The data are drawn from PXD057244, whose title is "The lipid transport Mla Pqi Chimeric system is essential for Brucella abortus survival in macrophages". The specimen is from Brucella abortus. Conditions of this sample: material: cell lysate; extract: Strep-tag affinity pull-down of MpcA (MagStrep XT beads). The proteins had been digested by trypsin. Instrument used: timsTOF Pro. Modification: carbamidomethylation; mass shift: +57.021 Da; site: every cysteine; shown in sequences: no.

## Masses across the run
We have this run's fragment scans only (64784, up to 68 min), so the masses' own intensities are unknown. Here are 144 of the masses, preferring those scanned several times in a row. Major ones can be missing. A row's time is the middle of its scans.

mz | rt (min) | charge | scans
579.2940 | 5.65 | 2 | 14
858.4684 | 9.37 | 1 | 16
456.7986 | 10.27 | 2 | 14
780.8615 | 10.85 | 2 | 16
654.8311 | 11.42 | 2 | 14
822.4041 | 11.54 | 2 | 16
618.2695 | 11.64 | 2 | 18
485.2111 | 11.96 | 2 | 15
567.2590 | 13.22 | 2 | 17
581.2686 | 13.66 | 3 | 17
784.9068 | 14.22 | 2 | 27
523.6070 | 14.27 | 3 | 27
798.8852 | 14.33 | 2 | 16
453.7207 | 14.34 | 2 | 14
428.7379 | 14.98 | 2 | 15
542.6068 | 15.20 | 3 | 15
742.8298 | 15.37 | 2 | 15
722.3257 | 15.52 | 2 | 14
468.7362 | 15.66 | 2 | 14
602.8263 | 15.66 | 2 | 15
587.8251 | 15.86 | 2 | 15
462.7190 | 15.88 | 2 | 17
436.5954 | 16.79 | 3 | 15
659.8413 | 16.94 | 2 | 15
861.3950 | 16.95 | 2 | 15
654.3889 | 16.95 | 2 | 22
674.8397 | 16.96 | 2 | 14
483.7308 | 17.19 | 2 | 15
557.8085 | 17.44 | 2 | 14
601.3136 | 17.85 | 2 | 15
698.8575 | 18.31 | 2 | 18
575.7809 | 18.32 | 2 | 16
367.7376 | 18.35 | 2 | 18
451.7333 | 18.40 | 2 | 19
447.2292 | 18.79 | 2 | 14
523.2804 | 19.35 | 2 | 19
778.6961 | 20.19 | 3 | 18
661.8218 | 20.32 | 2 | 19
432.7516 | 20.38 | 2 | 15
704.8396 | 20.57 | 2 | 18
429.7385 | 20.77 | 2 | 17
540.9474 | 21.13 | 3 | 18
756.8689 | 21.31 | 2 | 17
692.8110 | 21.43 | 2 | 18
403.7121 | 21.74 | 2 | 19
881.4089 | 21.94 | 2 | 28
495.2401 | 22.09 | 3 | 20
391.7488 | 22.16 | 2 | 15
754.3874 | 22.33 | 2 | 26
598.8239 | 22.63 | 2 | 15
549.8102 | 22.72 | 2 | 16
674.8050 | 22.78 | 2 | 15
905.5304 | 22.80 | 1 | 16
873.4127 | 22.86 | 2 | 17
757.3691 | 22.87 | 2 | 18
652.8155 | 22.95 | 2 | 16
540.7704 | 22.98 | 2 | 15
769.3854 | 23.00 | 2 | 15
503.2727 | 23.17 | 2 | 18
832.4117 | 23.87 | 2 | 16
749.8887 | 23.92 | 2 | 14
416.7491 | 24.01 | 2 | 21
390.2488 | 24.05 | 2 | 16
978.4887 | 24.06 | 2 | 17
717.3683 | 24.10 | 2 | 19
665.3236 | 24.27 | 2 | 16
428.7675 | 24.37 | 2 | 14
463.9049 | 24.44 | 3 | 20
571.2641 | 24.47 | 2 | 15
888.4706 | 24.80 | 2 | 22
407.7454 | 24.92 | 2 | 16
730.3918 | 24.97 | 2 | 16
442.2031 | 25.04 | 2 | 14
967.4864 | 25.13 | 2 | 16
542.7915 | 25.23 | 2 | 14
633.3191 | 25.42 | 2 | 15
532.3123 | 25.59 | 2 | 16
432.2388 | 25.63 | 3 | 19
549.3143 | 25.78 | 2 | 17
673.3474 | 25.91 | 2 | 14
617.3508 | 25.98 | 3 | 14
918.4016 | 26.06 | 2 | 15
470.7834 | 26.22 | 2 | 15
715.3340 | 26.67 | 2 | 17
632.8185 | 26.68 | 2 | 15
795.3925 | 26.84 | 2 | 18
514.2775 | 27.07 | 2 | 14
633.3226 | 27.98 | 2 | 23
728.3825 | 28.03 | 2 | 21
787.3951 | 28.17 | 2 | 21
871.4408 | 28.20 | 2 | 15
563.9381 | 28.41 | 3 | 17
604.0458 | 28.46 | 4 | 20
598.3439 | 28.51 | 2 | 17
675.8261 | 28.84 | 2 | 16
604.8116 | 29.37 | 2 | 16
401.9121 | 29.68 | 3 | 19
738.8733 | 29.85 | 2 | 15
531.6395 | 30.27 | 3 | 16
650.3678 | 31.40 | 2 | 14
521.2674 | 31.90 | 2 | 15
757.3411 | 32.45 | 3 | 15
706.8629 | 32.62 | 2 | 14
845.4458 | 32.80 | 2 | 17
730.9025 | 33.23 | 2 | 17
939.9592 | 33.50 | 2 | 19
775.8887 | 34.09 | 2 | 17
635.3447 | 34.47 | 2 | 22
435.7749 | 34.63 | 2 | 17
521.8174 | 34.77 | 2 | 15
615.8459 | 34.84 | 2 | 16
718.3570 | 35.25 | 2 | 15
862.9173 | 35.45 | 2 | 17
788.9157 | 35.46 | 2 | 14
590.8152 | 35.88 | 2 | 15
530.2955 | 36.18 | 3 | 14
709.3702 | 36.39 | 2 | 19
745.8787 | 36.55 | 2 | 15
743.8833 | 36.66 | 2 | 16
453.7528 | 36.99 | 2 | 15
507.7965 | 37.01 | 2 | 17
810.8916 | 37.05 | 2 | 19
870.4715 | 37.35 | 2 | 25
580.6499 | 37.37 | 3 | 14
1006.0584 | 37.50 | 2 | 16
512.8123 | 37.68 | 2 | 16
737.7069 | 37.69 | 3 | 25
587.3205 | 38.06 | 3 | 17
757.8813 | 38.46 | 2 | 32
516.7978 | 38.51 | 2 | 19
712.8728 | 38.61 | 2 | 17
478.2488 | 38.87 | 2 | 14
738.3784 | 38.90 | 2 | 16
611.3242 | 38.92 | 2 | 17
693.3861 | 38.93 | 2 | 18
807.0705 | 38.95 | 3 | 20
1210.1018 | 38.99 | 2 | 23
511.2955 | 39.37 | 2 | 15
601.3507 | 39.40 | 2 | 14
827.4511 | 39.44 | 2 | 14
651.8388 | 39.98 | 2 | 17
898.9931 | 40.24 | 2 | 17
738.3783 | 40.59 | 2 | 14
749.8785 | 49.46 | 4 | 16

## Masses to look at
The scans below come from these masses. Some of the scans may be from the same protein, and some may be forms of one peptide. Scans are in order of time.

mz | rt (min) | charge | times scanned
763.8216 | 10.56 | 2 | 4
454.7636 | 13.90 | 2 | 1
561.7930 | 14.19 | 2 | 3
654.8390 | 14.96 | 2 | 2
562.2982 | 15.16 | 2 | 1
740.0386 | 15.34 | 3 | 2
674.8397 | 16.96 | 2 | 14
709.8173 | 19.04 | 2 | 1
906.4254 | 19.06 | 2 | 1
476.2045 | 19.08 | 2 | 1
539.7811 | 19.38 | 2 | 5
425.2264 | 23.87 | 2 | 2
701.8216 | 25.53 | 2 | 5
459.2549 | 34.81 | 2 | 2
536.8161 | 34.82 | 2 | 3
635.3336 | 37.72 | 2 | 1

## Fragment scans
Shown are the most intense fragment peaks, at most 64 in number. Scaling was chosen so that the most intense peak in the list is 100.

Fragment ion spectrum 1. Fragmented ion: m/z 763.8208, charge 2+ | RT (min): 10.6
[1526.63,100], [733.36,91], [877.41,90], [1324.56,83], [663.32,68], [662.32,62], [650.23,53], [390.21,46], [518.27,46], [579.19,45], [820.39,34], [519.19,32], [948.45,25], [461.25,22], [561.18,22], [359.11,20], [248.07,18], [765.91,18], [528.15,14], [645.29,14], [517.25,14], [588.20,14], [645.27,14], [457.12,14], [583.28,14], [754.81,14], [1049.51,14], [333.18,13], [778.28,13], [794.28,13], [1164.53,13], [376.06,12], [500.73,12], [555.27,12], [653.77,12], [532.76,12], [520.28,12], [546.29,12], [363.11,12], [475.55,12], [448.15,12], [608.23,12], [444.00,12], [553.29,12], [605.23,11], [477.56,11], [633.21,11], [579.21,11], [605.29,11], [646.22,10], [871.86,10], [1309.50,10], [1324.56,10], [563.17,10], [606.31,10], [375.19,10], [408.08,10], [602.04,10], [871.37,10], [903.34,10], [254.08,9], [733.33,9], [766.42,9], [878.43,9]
Possible peptides:
  AMCDTAGSAGSGAGGTR, probability 99%
From: 5-aminolevulinate synthase (hemA, Q57F39)
Peak identities: 333.18 -> y3; 363.11 -> b3; 390.21 -> y4; 448.15 -> internal CDTA; 461.25 -> y5; 518.27 -> y6; 561.18 -> b5-H2O; 579.19 -> b5; 605.29 -> y7; 645.29 -> y8-NH3; 650.23 -> b6; 653.77 -> y15-H2O²⁺; 662.32 -> y8; 733.36 -> y9; 754.81 -> p-H2O²⁺; 794.28 -> b8; 820.39 -> y10; 877.41 -> y11; 948.45 -> y12; 1049.51 -> y13; 1164.53 -> y14; 1324.56 -> y15; 1526.63 -> p

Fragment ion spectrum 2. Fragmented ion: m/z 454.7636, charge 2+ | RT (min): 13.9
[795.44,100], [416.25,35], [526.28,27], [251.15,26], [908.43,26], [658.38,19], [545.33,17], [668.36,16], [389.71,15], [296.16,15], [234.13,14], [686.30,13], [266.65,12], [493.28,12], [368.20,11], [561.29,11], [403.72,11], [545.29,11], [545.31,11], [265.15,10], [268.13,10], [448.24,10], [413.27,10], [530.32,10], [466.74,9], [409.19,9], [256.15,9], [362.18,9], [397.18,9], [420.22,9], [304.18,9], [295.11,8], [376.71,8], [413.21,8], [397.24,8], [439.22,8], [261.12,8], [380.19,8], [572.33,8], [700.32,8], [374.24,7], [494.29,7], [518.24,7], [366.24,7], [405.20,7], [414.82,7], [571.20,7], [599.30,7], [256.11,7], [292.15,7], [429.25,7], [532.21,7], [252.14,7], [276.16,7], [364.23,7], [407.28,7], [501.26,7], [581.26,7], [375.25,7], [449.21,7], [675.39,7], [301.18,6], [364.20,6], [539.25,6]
Possible peptides:
  LHIEPTAK, probability 99%
From: Transcriptional regulator, IclR family (BruAb2_0237, F8WJU8)
Peak identities: 251.15 -> b2; 301.18 -> y3-H2O; 362.18 -> internal HIE-H2O; 364.23 -> b3; 380.19 -> internal HIE; 389.71 -> y7-NH3²⁺; 416.25 -> y4; 493.28 -> b4; 545.29 -> y5; 572.33 -> b5-H2O; 658.38 -> y6; 795.44 -> y7

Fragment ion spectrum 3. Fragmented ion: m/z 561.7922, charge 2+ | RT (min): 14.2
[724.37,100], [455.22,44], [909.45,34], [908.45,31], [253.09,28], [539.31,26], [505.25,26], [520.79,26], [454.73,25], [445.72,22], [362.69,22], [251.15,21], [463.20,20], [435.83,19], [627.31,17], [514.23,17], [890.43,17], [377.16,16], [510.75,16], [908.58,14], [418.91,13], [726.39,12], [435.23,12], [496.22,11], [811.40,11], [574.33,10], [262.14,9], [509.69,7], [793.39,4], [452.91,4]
Possible peptides:
  ITPSPLHDDK, probability 99%
From: 5-aminolevulinate synthase (hemA, Q57F39)
Peak identities: 251.15 -> internal LH; 262.14 -> y2; 362.69 -> y6²⁺; 377.16 -> y3; 445.72 -> y8-H2O²⁺; 454.73 -> y8²⁺; 496.22 -> y4-H2O; 505.25 -> y9²⁺; 514.23 -> y4; 627.31 -> y5; 724.37 -> y6; 793.39 -> y7-H2O; 811.40 -> y7; 890.43 -> y8-H2O; 908.45 -> y8; 909.45 -> y8+i

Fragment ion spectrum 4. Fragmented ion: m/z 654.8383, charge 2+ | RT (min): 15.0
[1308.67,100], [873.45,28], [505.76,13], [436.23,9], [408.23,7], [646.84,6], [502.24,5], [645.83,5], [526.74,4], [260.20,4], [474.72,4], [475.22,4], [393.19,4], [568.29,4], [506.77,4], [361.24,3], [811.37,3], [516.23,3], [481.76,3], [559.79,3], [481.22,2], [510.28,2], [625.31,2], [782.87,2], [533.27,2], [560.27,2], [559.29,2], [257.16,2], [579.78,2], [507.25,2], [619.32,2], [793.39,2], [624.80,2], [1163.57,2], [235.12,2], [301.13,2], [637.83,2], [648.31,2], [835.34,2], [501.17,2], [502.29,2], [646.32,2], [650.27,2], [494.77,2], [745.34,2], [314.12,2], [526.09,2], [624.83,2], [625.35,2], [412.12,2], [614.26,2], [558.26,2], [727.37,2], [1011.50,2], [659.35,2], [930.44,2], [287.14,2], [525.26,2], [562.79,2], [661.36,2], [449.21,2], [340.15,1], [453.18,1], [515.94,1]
Possible peptides:
  ANIHPDYHTIK, probability 99%
From: Large ribosomal subunit protein bL31 (rpmE, Q57BG4)
Peak identities: 260.20 -> y2; 361.24 -> y3; 408.23 -> a4; 436.23 -> b4; 474.72 -> b8²⁺; 475.22 -> b8²⁺+i; 505.76 -> y8²⁺; 516.23 -> b9-H2O²⁺; 614.26 -> internal PDYHT; 619.32 -> y10²⁺; 645.83 -> p-H2O²⁺; 646.32 -> p-NH3²⁺; 648.31 -> b6; 661.36 -> y5; 811.37 -> b7; 873.45 -> y7; 930.44 -> b8-H2O; 1308.67 -> p

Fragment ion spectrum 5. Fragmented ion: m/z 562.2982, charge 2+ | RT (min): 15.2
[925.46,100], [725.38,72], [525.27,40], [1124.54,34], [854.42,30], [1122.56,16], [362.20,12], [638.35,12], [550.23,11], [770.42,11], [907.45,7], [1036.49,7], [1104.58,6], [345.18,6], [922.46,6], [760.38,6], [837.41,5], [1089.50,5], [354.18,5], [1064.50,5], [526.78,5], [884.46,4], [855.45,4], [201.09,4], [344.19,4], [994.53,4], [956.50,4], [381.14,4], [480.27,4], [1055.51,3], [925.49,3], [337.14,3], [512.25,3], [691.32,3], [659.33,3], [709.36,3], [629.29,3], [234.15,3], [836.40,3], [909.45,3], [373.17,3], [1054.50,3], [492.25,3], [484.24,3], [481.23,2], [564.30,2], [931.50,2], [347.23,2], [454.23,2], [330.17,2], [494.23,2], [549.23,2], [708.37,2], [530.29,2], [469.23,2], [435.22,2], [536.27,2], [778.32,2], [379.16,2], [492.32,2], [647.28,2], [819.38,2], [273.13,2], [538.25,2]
Possible peptides:
  APANPNEIAAR, probability 90%
From: Transcriptional regulator, IclR family (BruAb2_0237, F8WJU8)
Peak identities: 337.14 -> b4-NH3; 354.18 -> b4; 526.78 -> y10²⁺; 770.42 -> y7; 884.46 -> y8
Another precursor seems to contribute: AEAESLYQSK, charge 2, m/z 563.27; its peaks: 234.15 -> y2; 362.20 -> y3; 525.27 -> y4; 638.35 -> y5; 725.38 -> y6; 854.42 -> y7; 925.46 -> y8; 1054.50 -> y9

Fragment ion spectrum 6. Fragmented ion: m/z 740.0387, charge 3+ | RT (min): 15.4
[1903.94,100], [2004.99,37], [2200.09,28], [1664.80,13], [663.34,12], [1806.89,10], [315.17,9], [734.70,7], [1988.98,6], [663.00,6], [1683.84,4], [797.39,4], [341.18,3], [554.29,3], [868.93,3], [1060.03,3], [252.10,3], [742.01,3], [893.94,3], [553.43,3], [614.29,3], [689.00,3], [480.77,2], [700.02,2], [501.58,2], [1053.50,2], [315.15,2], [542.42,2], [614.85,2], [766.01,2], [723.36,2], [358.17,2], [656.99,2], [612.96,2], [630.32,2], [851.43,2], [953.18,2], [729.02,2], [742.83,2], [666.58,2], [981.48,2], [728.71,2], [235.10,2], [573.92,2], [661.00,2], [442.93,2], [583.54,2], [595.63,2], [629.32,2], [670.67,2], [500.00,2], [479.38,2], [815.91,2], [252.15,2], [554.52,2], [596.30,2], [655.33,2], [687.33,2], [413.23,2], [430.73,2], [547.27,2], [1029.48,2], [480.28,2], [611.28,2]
Possible peptides:
  VNTPAAAPRPAVQNNNSGTHTT, probability 80%
From: GcrA cell cycle regulator (BruAb1_0325, Q57F59), if the peptide is right
Peak identities: 315.17 -> b3; 341.18 -> internal TPAA; 358.17 -> y3; 430.73 -> b9-H2O²⁺; 554.29 -> b6; 797.39 -> y15²⁺; 1060.03 -> y21²⁺; 1664.80 -> y16; 1806.89 -> y18; 1903.94 -> y19; 2004.99 -> y20

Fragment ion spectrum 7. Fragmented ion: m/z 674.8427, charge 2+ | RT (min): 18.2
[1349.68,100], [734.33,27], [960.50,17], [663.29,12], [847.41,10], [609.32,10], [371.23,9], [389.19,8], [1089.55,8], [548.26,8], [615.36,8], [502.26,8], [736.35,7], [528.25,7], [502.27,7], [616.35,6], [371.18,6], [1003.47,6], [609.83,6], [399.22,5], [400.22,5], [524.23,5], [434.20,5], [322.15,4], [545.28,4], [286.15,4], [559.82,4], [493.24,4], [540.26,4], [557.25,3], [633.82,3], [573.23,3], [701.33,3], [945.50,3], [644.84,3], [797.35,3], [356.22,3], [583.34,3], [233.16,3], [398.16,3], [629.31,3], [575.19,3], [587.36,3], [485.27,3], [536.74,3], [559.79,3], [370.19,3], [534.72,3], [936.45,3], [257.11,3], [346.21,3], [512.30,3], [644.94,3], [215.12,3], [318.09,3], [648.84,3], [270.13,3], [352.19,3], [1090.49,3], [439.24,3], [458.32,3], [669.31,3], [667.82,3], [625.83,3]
Possible peptides:
  MKELIADSDAAGK, probability 99%
From: Pseudouridine synthase (BruAb1_1639, Q57BM5)
Peak identities: 318.09 -> internal DSD; 346.21 -> y4; 356.22 -> internal ELI; 371.18 -> b3-H2O; 371.23 -> internal KEL; 389.19 -> b3; 493.24 -> b9-H2O²⁺; 502.27 -> b4; 545.28 -> y11²⁺; 548.26 -> y6; 587.36 -> a5; 609.32 -> y12²⁺; 615.36 -> b5; 663.29 -> y7; 734.33 -> y8; 847.41 -> y9; 960.50 -> y10; 1003.47 -> b9; 1089.55 -> y11

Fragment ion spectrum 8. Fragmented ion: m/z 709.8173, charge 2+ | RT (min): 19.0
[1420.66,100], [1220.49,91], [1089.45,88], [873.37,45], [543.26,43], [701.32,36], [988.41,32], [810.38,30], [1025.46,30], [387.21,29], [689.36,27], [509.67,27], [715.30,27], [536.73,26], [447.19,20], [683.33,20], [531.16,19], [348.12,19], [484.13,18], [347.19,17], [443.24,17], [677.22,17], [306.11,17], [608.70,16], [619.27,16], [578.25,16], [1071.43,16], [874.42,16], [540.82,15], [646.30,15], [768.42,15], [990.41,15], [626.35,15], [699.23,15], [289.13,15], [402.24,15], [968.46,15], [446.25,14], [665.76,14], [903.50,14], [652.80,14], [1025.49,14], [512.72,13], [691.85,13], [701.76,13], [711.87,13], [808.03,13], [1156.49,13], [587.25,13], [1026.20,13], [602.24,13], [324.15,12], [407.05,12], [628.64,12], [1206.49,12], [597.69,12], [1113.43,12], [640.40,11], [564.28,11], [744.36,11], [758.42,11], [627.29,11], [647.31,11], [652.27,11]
Possible peptides:
  VVMTDGTEYM(+15.99)TR, probability 90%
From: Large ribosomal subunit protein bL31 (rpmE, Q57BG4)
Peak identities: 348.12 -> internal MTD; 447.19 -> internal VMTD; 602.24 -> y10-NH3²⁺; 715.30 -> y5; 873.37 -> y7; 988.41 -> y8; 1071.43 -> y9-H2O; 1089.45 -> y9; 1156.49 -> y10-CH4SO; 1220.49 -> y10

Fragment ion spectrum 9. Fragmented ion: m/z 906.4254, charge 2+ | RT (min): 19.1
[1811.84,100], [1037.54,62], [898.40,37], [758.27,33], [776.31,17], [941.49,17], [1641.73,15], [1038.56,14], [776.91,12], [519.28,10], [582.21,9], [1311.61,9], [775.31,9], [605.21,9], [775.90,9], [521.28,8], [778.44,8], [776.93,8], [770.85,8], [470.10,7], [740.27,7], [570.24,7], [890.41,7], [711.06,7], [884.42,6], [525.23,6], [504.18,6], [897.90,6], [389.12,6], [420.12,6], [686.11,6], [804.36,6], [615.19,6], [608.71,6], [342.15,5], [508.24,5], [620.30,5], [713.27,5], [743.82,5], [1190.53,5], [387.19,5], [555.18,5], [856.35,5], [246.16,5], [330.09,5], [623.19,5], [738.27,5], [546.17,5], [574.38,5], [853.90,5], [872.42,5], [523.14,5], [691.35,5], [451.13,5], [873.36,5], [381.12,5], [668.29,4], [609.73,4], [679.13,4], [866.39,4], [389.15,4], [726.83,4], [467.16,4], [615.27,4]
Possible peptides:
  GLTDNNCPPPGDTQVAR, probability 90%
From: Type IV secretion system putative outer membrane lipoprotein BruAb2_0058 (BruAb2_0058, P0C536)
Peak identities: 246.16 -> y2; 387.19 -> b4; 519.28 -> y10²⁺; 615.27 -> b6; 758.27 -> b7-NH3; 770.85 -> y14²⁺; 775.31 -> b7; 897.90 -> p-NH3²⁺; 1037.54 -> y10; 1311.61 -> y12; 1641.73 -> y15; 1811.84 -> p

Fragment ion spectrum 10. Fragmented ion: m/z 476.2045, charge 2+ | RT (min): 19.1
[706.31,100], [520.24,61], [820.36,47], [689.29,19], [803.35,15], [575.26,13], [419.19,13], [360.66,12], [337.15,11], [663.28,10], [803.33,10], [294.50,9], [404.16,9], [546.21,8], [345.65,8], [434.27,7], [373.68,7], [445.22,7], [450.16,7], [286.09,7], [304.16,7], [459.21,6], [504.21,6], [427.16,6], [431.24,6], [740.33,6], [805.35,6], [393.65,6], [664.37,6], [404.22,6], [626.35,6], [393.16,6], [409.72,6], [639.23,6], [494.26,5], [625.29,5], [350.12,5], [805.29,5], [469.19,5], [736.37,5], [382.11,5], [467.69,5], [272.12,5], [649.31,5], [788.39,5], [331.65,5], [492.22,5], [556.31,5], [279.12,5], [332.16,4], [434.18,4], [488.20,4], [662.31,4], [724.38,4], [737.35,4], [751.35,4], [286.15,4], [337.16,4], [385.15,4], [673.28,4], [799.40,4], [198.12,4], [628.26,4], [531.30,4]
Possible peptides:
  MNWTDER, probability 99%
From: GcrA cell cycle regulator (BruAb1_0325, Q57F59)
Peak identities: 286.15 -> y2-H2O; 304.16 -> y2; 419.19 -> y3; 467.69 -> p-NH3²⁺; 520.24 -> y4; 689.29 -> y5-NH3; 706.31 -> y5; 803.33 -> y6-NH3; 820.36 -> y6

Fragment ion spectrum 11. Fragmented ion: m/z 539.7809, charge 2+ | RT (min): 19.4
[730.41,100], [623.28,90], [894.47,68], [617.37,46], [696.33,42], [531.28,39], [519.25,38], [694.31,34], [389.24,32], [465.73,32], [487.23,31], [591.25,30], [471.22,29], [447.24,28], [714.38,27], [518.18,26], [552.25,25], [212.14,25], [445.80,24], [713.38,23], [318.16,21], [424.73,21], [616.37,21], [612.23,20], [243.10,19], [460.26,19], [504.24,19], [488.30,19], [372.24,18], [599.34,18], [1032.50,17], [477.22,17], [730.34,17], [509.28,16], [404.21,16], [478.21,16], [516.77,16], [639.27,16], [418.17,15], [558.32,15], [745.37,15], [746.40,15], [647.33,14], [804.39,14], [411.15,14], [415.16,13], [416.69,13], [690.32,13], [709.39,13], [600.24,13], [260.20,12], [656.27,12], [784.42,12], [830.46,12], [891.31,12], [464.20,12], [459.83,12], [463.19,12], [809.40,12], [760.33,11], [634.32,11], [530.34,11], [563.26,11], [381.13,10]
Possible peptides:
  GGAYNQVELK, probability 99%
From: Elongation factor P (efp, P0C103)
Peak identities: 260.20 -> y2; 389.24 -> y3; 447.24 -> y7²⁺; 463.19 -> b5; 471.22 -> internal NQVE; 488.30 -> y4; 563.26 -> a6; 591.25 -> b6; 599.34 -> y5-NH3; 616.37 -> y5; 690.32 -> b7; 713.38 -> y6-NH3; 730.41 -> y6

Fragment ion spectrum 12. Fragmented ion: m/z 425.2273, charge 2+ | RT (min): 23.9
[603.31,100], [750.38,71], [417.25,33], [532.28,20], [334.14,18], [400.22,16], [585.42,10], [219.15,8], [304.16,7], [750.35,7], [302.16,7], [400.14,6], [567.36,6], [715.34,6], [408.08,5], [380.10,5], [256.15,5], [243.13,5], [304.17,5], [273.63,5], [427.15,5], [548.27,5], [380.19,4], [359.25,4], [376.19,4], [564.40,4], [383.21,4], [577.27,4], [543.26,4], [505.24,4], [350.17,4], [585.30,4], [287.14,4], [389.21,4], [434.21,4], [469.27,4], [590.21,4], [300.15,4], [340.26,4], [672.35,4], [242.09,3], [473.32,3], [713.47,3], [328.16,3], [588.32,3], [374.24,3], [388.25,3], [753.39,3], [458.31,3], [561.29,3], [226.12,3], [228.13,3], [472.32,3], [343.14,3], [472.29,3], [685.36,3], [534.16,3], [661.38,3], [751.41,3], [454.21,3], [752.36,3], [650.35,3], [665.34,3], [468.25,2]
Possible peptides:
  VFADLER, probability 99%
From: 5-aminolevulinate synthase (hemA, Q57F39)
Peak identities: 219.15 -> a2; 302.16 -> y5²⁺; 304.16 -> y2; 334.14 -> internal FAD; 400.22 -> y3-NH3; 417.25 -> y3; 532.28 -> y4; 585.30 -> y5-H2O; 603.31 -> y5; 750.38 -> y6

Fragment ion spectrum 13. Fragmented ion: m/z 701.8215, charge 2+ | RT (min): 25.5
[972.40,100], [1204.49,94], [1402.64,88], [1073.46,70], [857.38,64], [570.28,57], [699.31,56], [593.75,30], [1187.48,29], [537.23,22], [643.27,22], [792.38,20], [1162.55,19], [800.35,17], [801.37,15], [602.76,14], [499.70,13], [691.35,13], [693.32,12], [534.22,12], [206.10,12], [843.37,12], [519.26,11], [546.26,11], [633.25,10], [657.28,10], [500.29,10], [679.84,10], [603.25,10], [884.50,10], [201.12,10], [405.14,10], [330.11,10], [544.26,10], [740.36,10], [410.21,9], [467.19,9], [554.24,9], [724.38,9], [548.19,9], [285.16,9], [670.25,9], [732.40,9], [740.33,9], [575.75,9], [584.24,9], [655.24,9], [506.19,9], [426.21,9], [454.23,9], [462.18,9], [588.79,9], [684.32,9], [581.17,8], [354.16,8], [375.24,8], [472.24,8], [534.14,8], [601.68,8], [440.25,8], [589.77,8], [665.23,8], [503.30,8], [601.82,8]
Compared with scan 8, the neutral mass is about 15.99 Da lighter. Shifted by that mass: scan 8's y5 to 699.31, y7 to 857.38, y8 to 972.40, y9 to 1073.46, y10 to 1204.49.
Possible peptides:
  VVMTDGTEYMTR, probability 99%
From: Large ribosomal subunit protein bL31 (rpmE, Q57BG4)
Peak identities: 537.23 -> y9²⁺; 546.26 -> b5; 570.28 -> y4; 593.75 -> y10-H2O²⁺; 602.76 -> y10²⁺; 643.27 -> y11-H2O²⁺; 693.32 -> p-NH3²⁺; 699.31 -> y5; 800.35 -> y6; 857.38 -> y7; 972.40 -> y8; 1073.46 -> y9; 1187.48 -> y10-NH3; 1204.49 -> y10; 1402.64 -> p

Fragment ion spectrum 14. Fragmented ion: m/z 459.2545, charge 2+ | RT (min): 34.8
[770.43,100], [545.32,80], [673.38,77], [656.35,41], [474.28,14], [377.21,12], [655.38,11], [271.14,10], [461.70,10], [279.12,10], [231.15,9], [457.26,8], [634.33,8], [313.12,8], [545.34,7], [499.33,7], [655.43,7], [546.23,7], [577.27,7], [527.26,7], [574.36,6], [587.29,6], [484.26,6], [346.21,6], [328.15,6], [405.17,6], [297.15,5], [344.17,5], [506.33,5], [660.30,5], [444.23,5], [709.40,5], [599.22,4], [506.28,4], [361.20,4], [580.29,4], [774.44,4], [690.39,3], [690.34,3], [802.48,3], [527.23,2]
Possible peptides:
  FPQAIWR, probability 99%
From: 5-aminolevulinate synthase (hemA, Q57F39)
Peak identities: 297.15 -> internal PQA; 344.17 -> y2-NH3; 361.20 -> y2; 377.21 -> y6-NH3²⁺; 444.23 -> b4; 457.26 -> y3-NH3; 474.28 -> y3; 545.32 -> y4; 656.35 -> y5-NH3; 673.38 -> y5; 770.43 -> y6

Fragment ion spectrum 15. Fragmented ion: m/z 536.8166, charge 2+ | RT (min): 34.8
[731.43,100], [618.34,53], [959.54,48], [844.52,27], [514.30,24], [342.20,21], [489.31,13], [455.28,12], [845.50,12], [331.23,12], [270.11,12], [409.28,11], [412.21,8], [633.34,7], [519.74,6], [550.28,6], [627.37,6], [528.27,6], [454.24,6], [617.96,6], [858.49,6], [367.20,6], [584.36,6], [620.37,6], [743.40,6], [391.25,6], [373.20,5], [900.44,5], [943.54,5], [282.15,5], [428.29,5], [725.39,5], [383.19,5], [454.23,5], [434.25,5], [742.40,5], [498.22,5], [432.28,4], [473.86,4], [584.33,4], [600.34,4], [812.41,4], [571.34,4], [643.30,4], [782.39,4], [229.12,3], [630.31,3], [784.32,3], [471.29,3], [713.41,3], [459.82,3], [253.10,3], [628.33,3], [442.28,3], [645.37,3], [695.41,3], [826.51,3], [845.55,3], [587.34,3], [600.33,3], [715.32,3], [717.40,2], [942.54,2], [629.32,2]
Possible peptides:
  IDIIEGTLAK, probability 99%
From: 5-aminolevulinate synthase (hemA, Q57F39)
Peak identities: 229.12 -> b2; 331.23 -> y3; 342.20 -> b3; 432.28 -> y4; 455.28 -> b4; 471.29 -> y5-H2O; 489.31 -> y5; 584.33 -> b5; 600.33 -> y6-H2O; 618.34 -> y6; 713.41 -> y7-H2O; 731.43 -> y7; 742.40 -> b7; 826.51 -> y8-H2O; 844.52 -> y8; 959.54 -> y9

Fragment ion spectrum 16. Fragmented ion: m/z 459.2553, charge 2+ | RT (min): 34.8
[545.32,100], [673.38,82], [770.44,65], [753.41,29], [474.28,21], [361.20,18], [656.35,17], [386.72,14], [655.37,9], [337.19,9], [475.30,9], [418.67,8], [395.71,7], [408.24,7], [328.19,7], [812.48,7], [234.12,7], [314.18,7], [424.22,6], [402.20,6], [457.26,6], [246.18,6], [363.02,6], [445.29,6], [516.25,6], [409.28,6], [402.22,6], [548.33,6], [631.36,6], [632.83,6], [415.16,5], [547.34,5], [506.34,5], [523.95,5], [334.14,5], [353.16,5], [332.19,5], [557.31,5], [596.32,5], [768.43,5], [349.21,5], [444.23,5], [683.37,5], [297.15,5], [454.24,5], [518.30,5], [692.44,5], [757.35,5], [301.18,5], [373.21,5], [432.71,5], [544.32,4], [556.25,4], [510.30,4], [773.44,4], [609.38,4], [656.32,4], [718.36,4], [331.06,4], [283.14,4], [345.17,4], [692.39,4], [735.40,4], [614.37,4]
The same precursor as scan 14 and at about the same time. Recurring here: scan 14's b4, y2, y3, y4, y5 and y6.
Possible peptides:
  FPQAIWR, probability 99%
From: 5-aminolevulinate synthase (hemA, Q57F39)
Peak identities: 337.19 -> y5²⁺; 361.20 -> y2; 444.23 -> b4; 457.26 -> y3-NH3; 474.28 -> y3; 545.32 -> y4; 557.31 -> b5; 656.35 -> y5-NH3; 673.38 -> y5; 753.41 -> y6-NH3; 770.44 -> y6

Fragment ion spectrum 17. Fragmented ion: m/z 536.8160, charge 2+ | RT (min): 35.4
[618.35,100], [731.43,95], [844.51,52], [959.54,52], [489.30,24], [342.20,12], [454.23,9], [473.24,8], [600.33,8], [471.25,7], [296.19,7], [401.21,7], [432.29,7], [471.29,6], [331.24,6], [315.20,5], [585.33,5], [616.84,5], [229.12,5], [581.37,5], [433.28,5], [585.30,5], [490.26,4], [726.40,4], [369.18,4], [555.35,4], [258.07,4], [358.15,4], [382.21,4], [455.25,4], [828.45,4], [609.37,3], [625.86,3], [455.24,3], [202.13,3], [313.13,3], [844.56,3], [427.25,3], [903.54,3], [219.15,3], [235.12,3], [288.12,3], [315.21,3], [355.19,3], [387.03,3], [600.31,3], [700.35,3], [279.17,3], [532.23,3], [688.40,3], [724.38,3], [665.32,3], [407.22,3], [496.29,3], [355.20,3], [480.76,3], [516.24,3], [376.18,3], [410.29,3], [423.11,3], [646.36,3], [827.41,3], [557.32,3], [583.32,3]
Same precursor as scan 15. The peaks in common include that scan's b3, y3, y4, y5, y6, y7, y8 and y9.
Possible peptides:
  IDIIEGTLAK, probability 99%
From: 5-aminolevulinate synthase (hemA, Q57F39)
Peak identities: 229.12 -> b2; 331.24 -> y3; 342.20 -> b3; 432.29 -> y4; 471.29 -> y5-H2O; 489.30 -> y5; 600.33 -> y6-H2O; 618.35 -> y6; 724.38 -> b7-H2O; 731.43 -> y7; 844.51 -> y8; 959.54 -> y9

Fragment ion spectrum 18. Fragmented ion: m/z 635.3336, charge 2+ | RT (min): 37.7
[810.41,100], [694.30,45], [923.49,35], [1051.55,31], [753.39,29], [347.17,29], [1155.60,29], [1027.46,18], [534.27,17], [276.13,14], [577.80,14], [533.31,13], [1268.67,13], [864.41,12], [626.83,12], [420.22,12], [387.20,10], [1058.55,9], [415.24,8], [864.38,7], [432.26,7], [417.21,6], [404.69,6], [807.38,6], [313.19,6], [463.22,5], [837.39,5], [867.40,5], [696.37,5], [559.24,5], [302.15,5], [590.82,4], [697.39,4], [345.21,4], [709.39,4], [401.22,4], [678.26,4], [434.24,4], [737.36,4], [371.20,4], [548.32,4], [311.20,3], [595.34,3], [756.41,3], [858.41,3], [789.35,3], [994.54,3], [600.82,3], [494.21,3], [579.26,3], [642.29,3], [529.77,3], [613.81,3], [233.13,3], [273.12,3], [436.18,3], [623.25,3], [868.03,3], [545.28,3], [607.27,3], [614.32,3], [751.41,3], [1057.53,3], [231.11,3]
Possible peptides:
  AFGALGGYITGSR, probability 99%
From: 5-aminolevulinate synthase (hemA, Q57F39)
Peak identities: 276.13 -> b3; 302.15 -> y3-NH3; 347.17 -> b4; 420.22 -> y4; 533.31 -> y5; 590.82 -> y12-H2O²⁺; 626.83 -> p-NH3²⁺; 696.37 -> y6; 737.36 -> b8; 753.39 -> y7; 810.41 -> y8; 923.49 -> y9; 994.54 -> y10; 1051.55 -> y11
Another precursor seems to contribute: LEYGICFPDR, charge 2, m/z 635.30; its peaks: 387.20 -> y3; 463.22 -> b4; 534.27 -> y4; 694.30 -> y5; 807.38 -> y6; 864.41 -> y7

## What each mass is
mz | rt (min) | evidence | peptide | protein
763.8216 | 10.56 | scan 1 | AMCDTAGSAGSGAGGTR | hemA
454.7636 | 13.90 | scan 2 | LHIEPTAK | Transcriptional regulator, IclR family (F8WJU8)
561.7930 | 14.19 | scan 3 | ITPSPLHDDK | hemA
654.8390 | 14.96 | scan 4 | ANIHPDYHTIK | rpmE
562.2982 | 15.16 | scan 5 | APANPNEIAAR | Transcriptional regulator, IclR family (F8WJU8)
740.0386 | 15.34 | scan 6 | VNTPAAAPRPAVQNNNSGTHTT (uncertain) | GcrA cell cycle regulator (Q57F59), if the peptide is right
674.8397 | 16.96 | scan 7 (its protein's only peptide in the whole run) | MKELIADSDAAGK | Pseudouridine synthase (Q57BM5) (rests on one peptide)
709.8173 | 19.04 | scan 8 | VVMTDGTEYM(+15.99)TR | rpmE
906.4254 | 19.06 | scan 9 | GLTDNNCPPPGDTQVAR | BruAb2_0058
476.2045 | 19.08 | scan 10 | MNWTDER | GcrA cell cycle regulator (Q57F59)
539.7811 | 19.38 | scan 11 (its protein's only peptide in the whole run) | GGAYNQVELK | efp (rests on one peptide)
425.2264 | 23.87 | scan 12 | VFADLER | hemA
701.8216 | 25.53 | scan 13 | VVMTDGTEYMTR | rpmE
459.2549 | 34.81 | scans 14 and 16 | FPQAIWR | hemA
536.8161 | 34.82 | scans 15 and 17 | IDIIEGTLAK | hemA
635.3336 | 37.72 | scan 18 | AFGALGGYITGSR | hemA

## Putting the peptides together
- Scans 1, 3, 12, 14, 15, 16, 17 and 18: 6 peptides of 5-aminolevulinate synthase (hemA, Q57F39). These scans cover residues 22-28, 33-39, 67-83, 238-260 and 372-381 of its 425 residues.
- Scans 2 and 5: 2 peptides of Transcriptional regulator, IclR family (BruAb2_0237, F8WJU8). These scans cover residues 4-11 and 31-41 of its 264 residues.
- Scans 4, 8 and 13: 2 peptides of Large ribosomal subunit protein bL31 (rpmE, Q57BG4). These scans cover residues 3-25 of its 73 residues.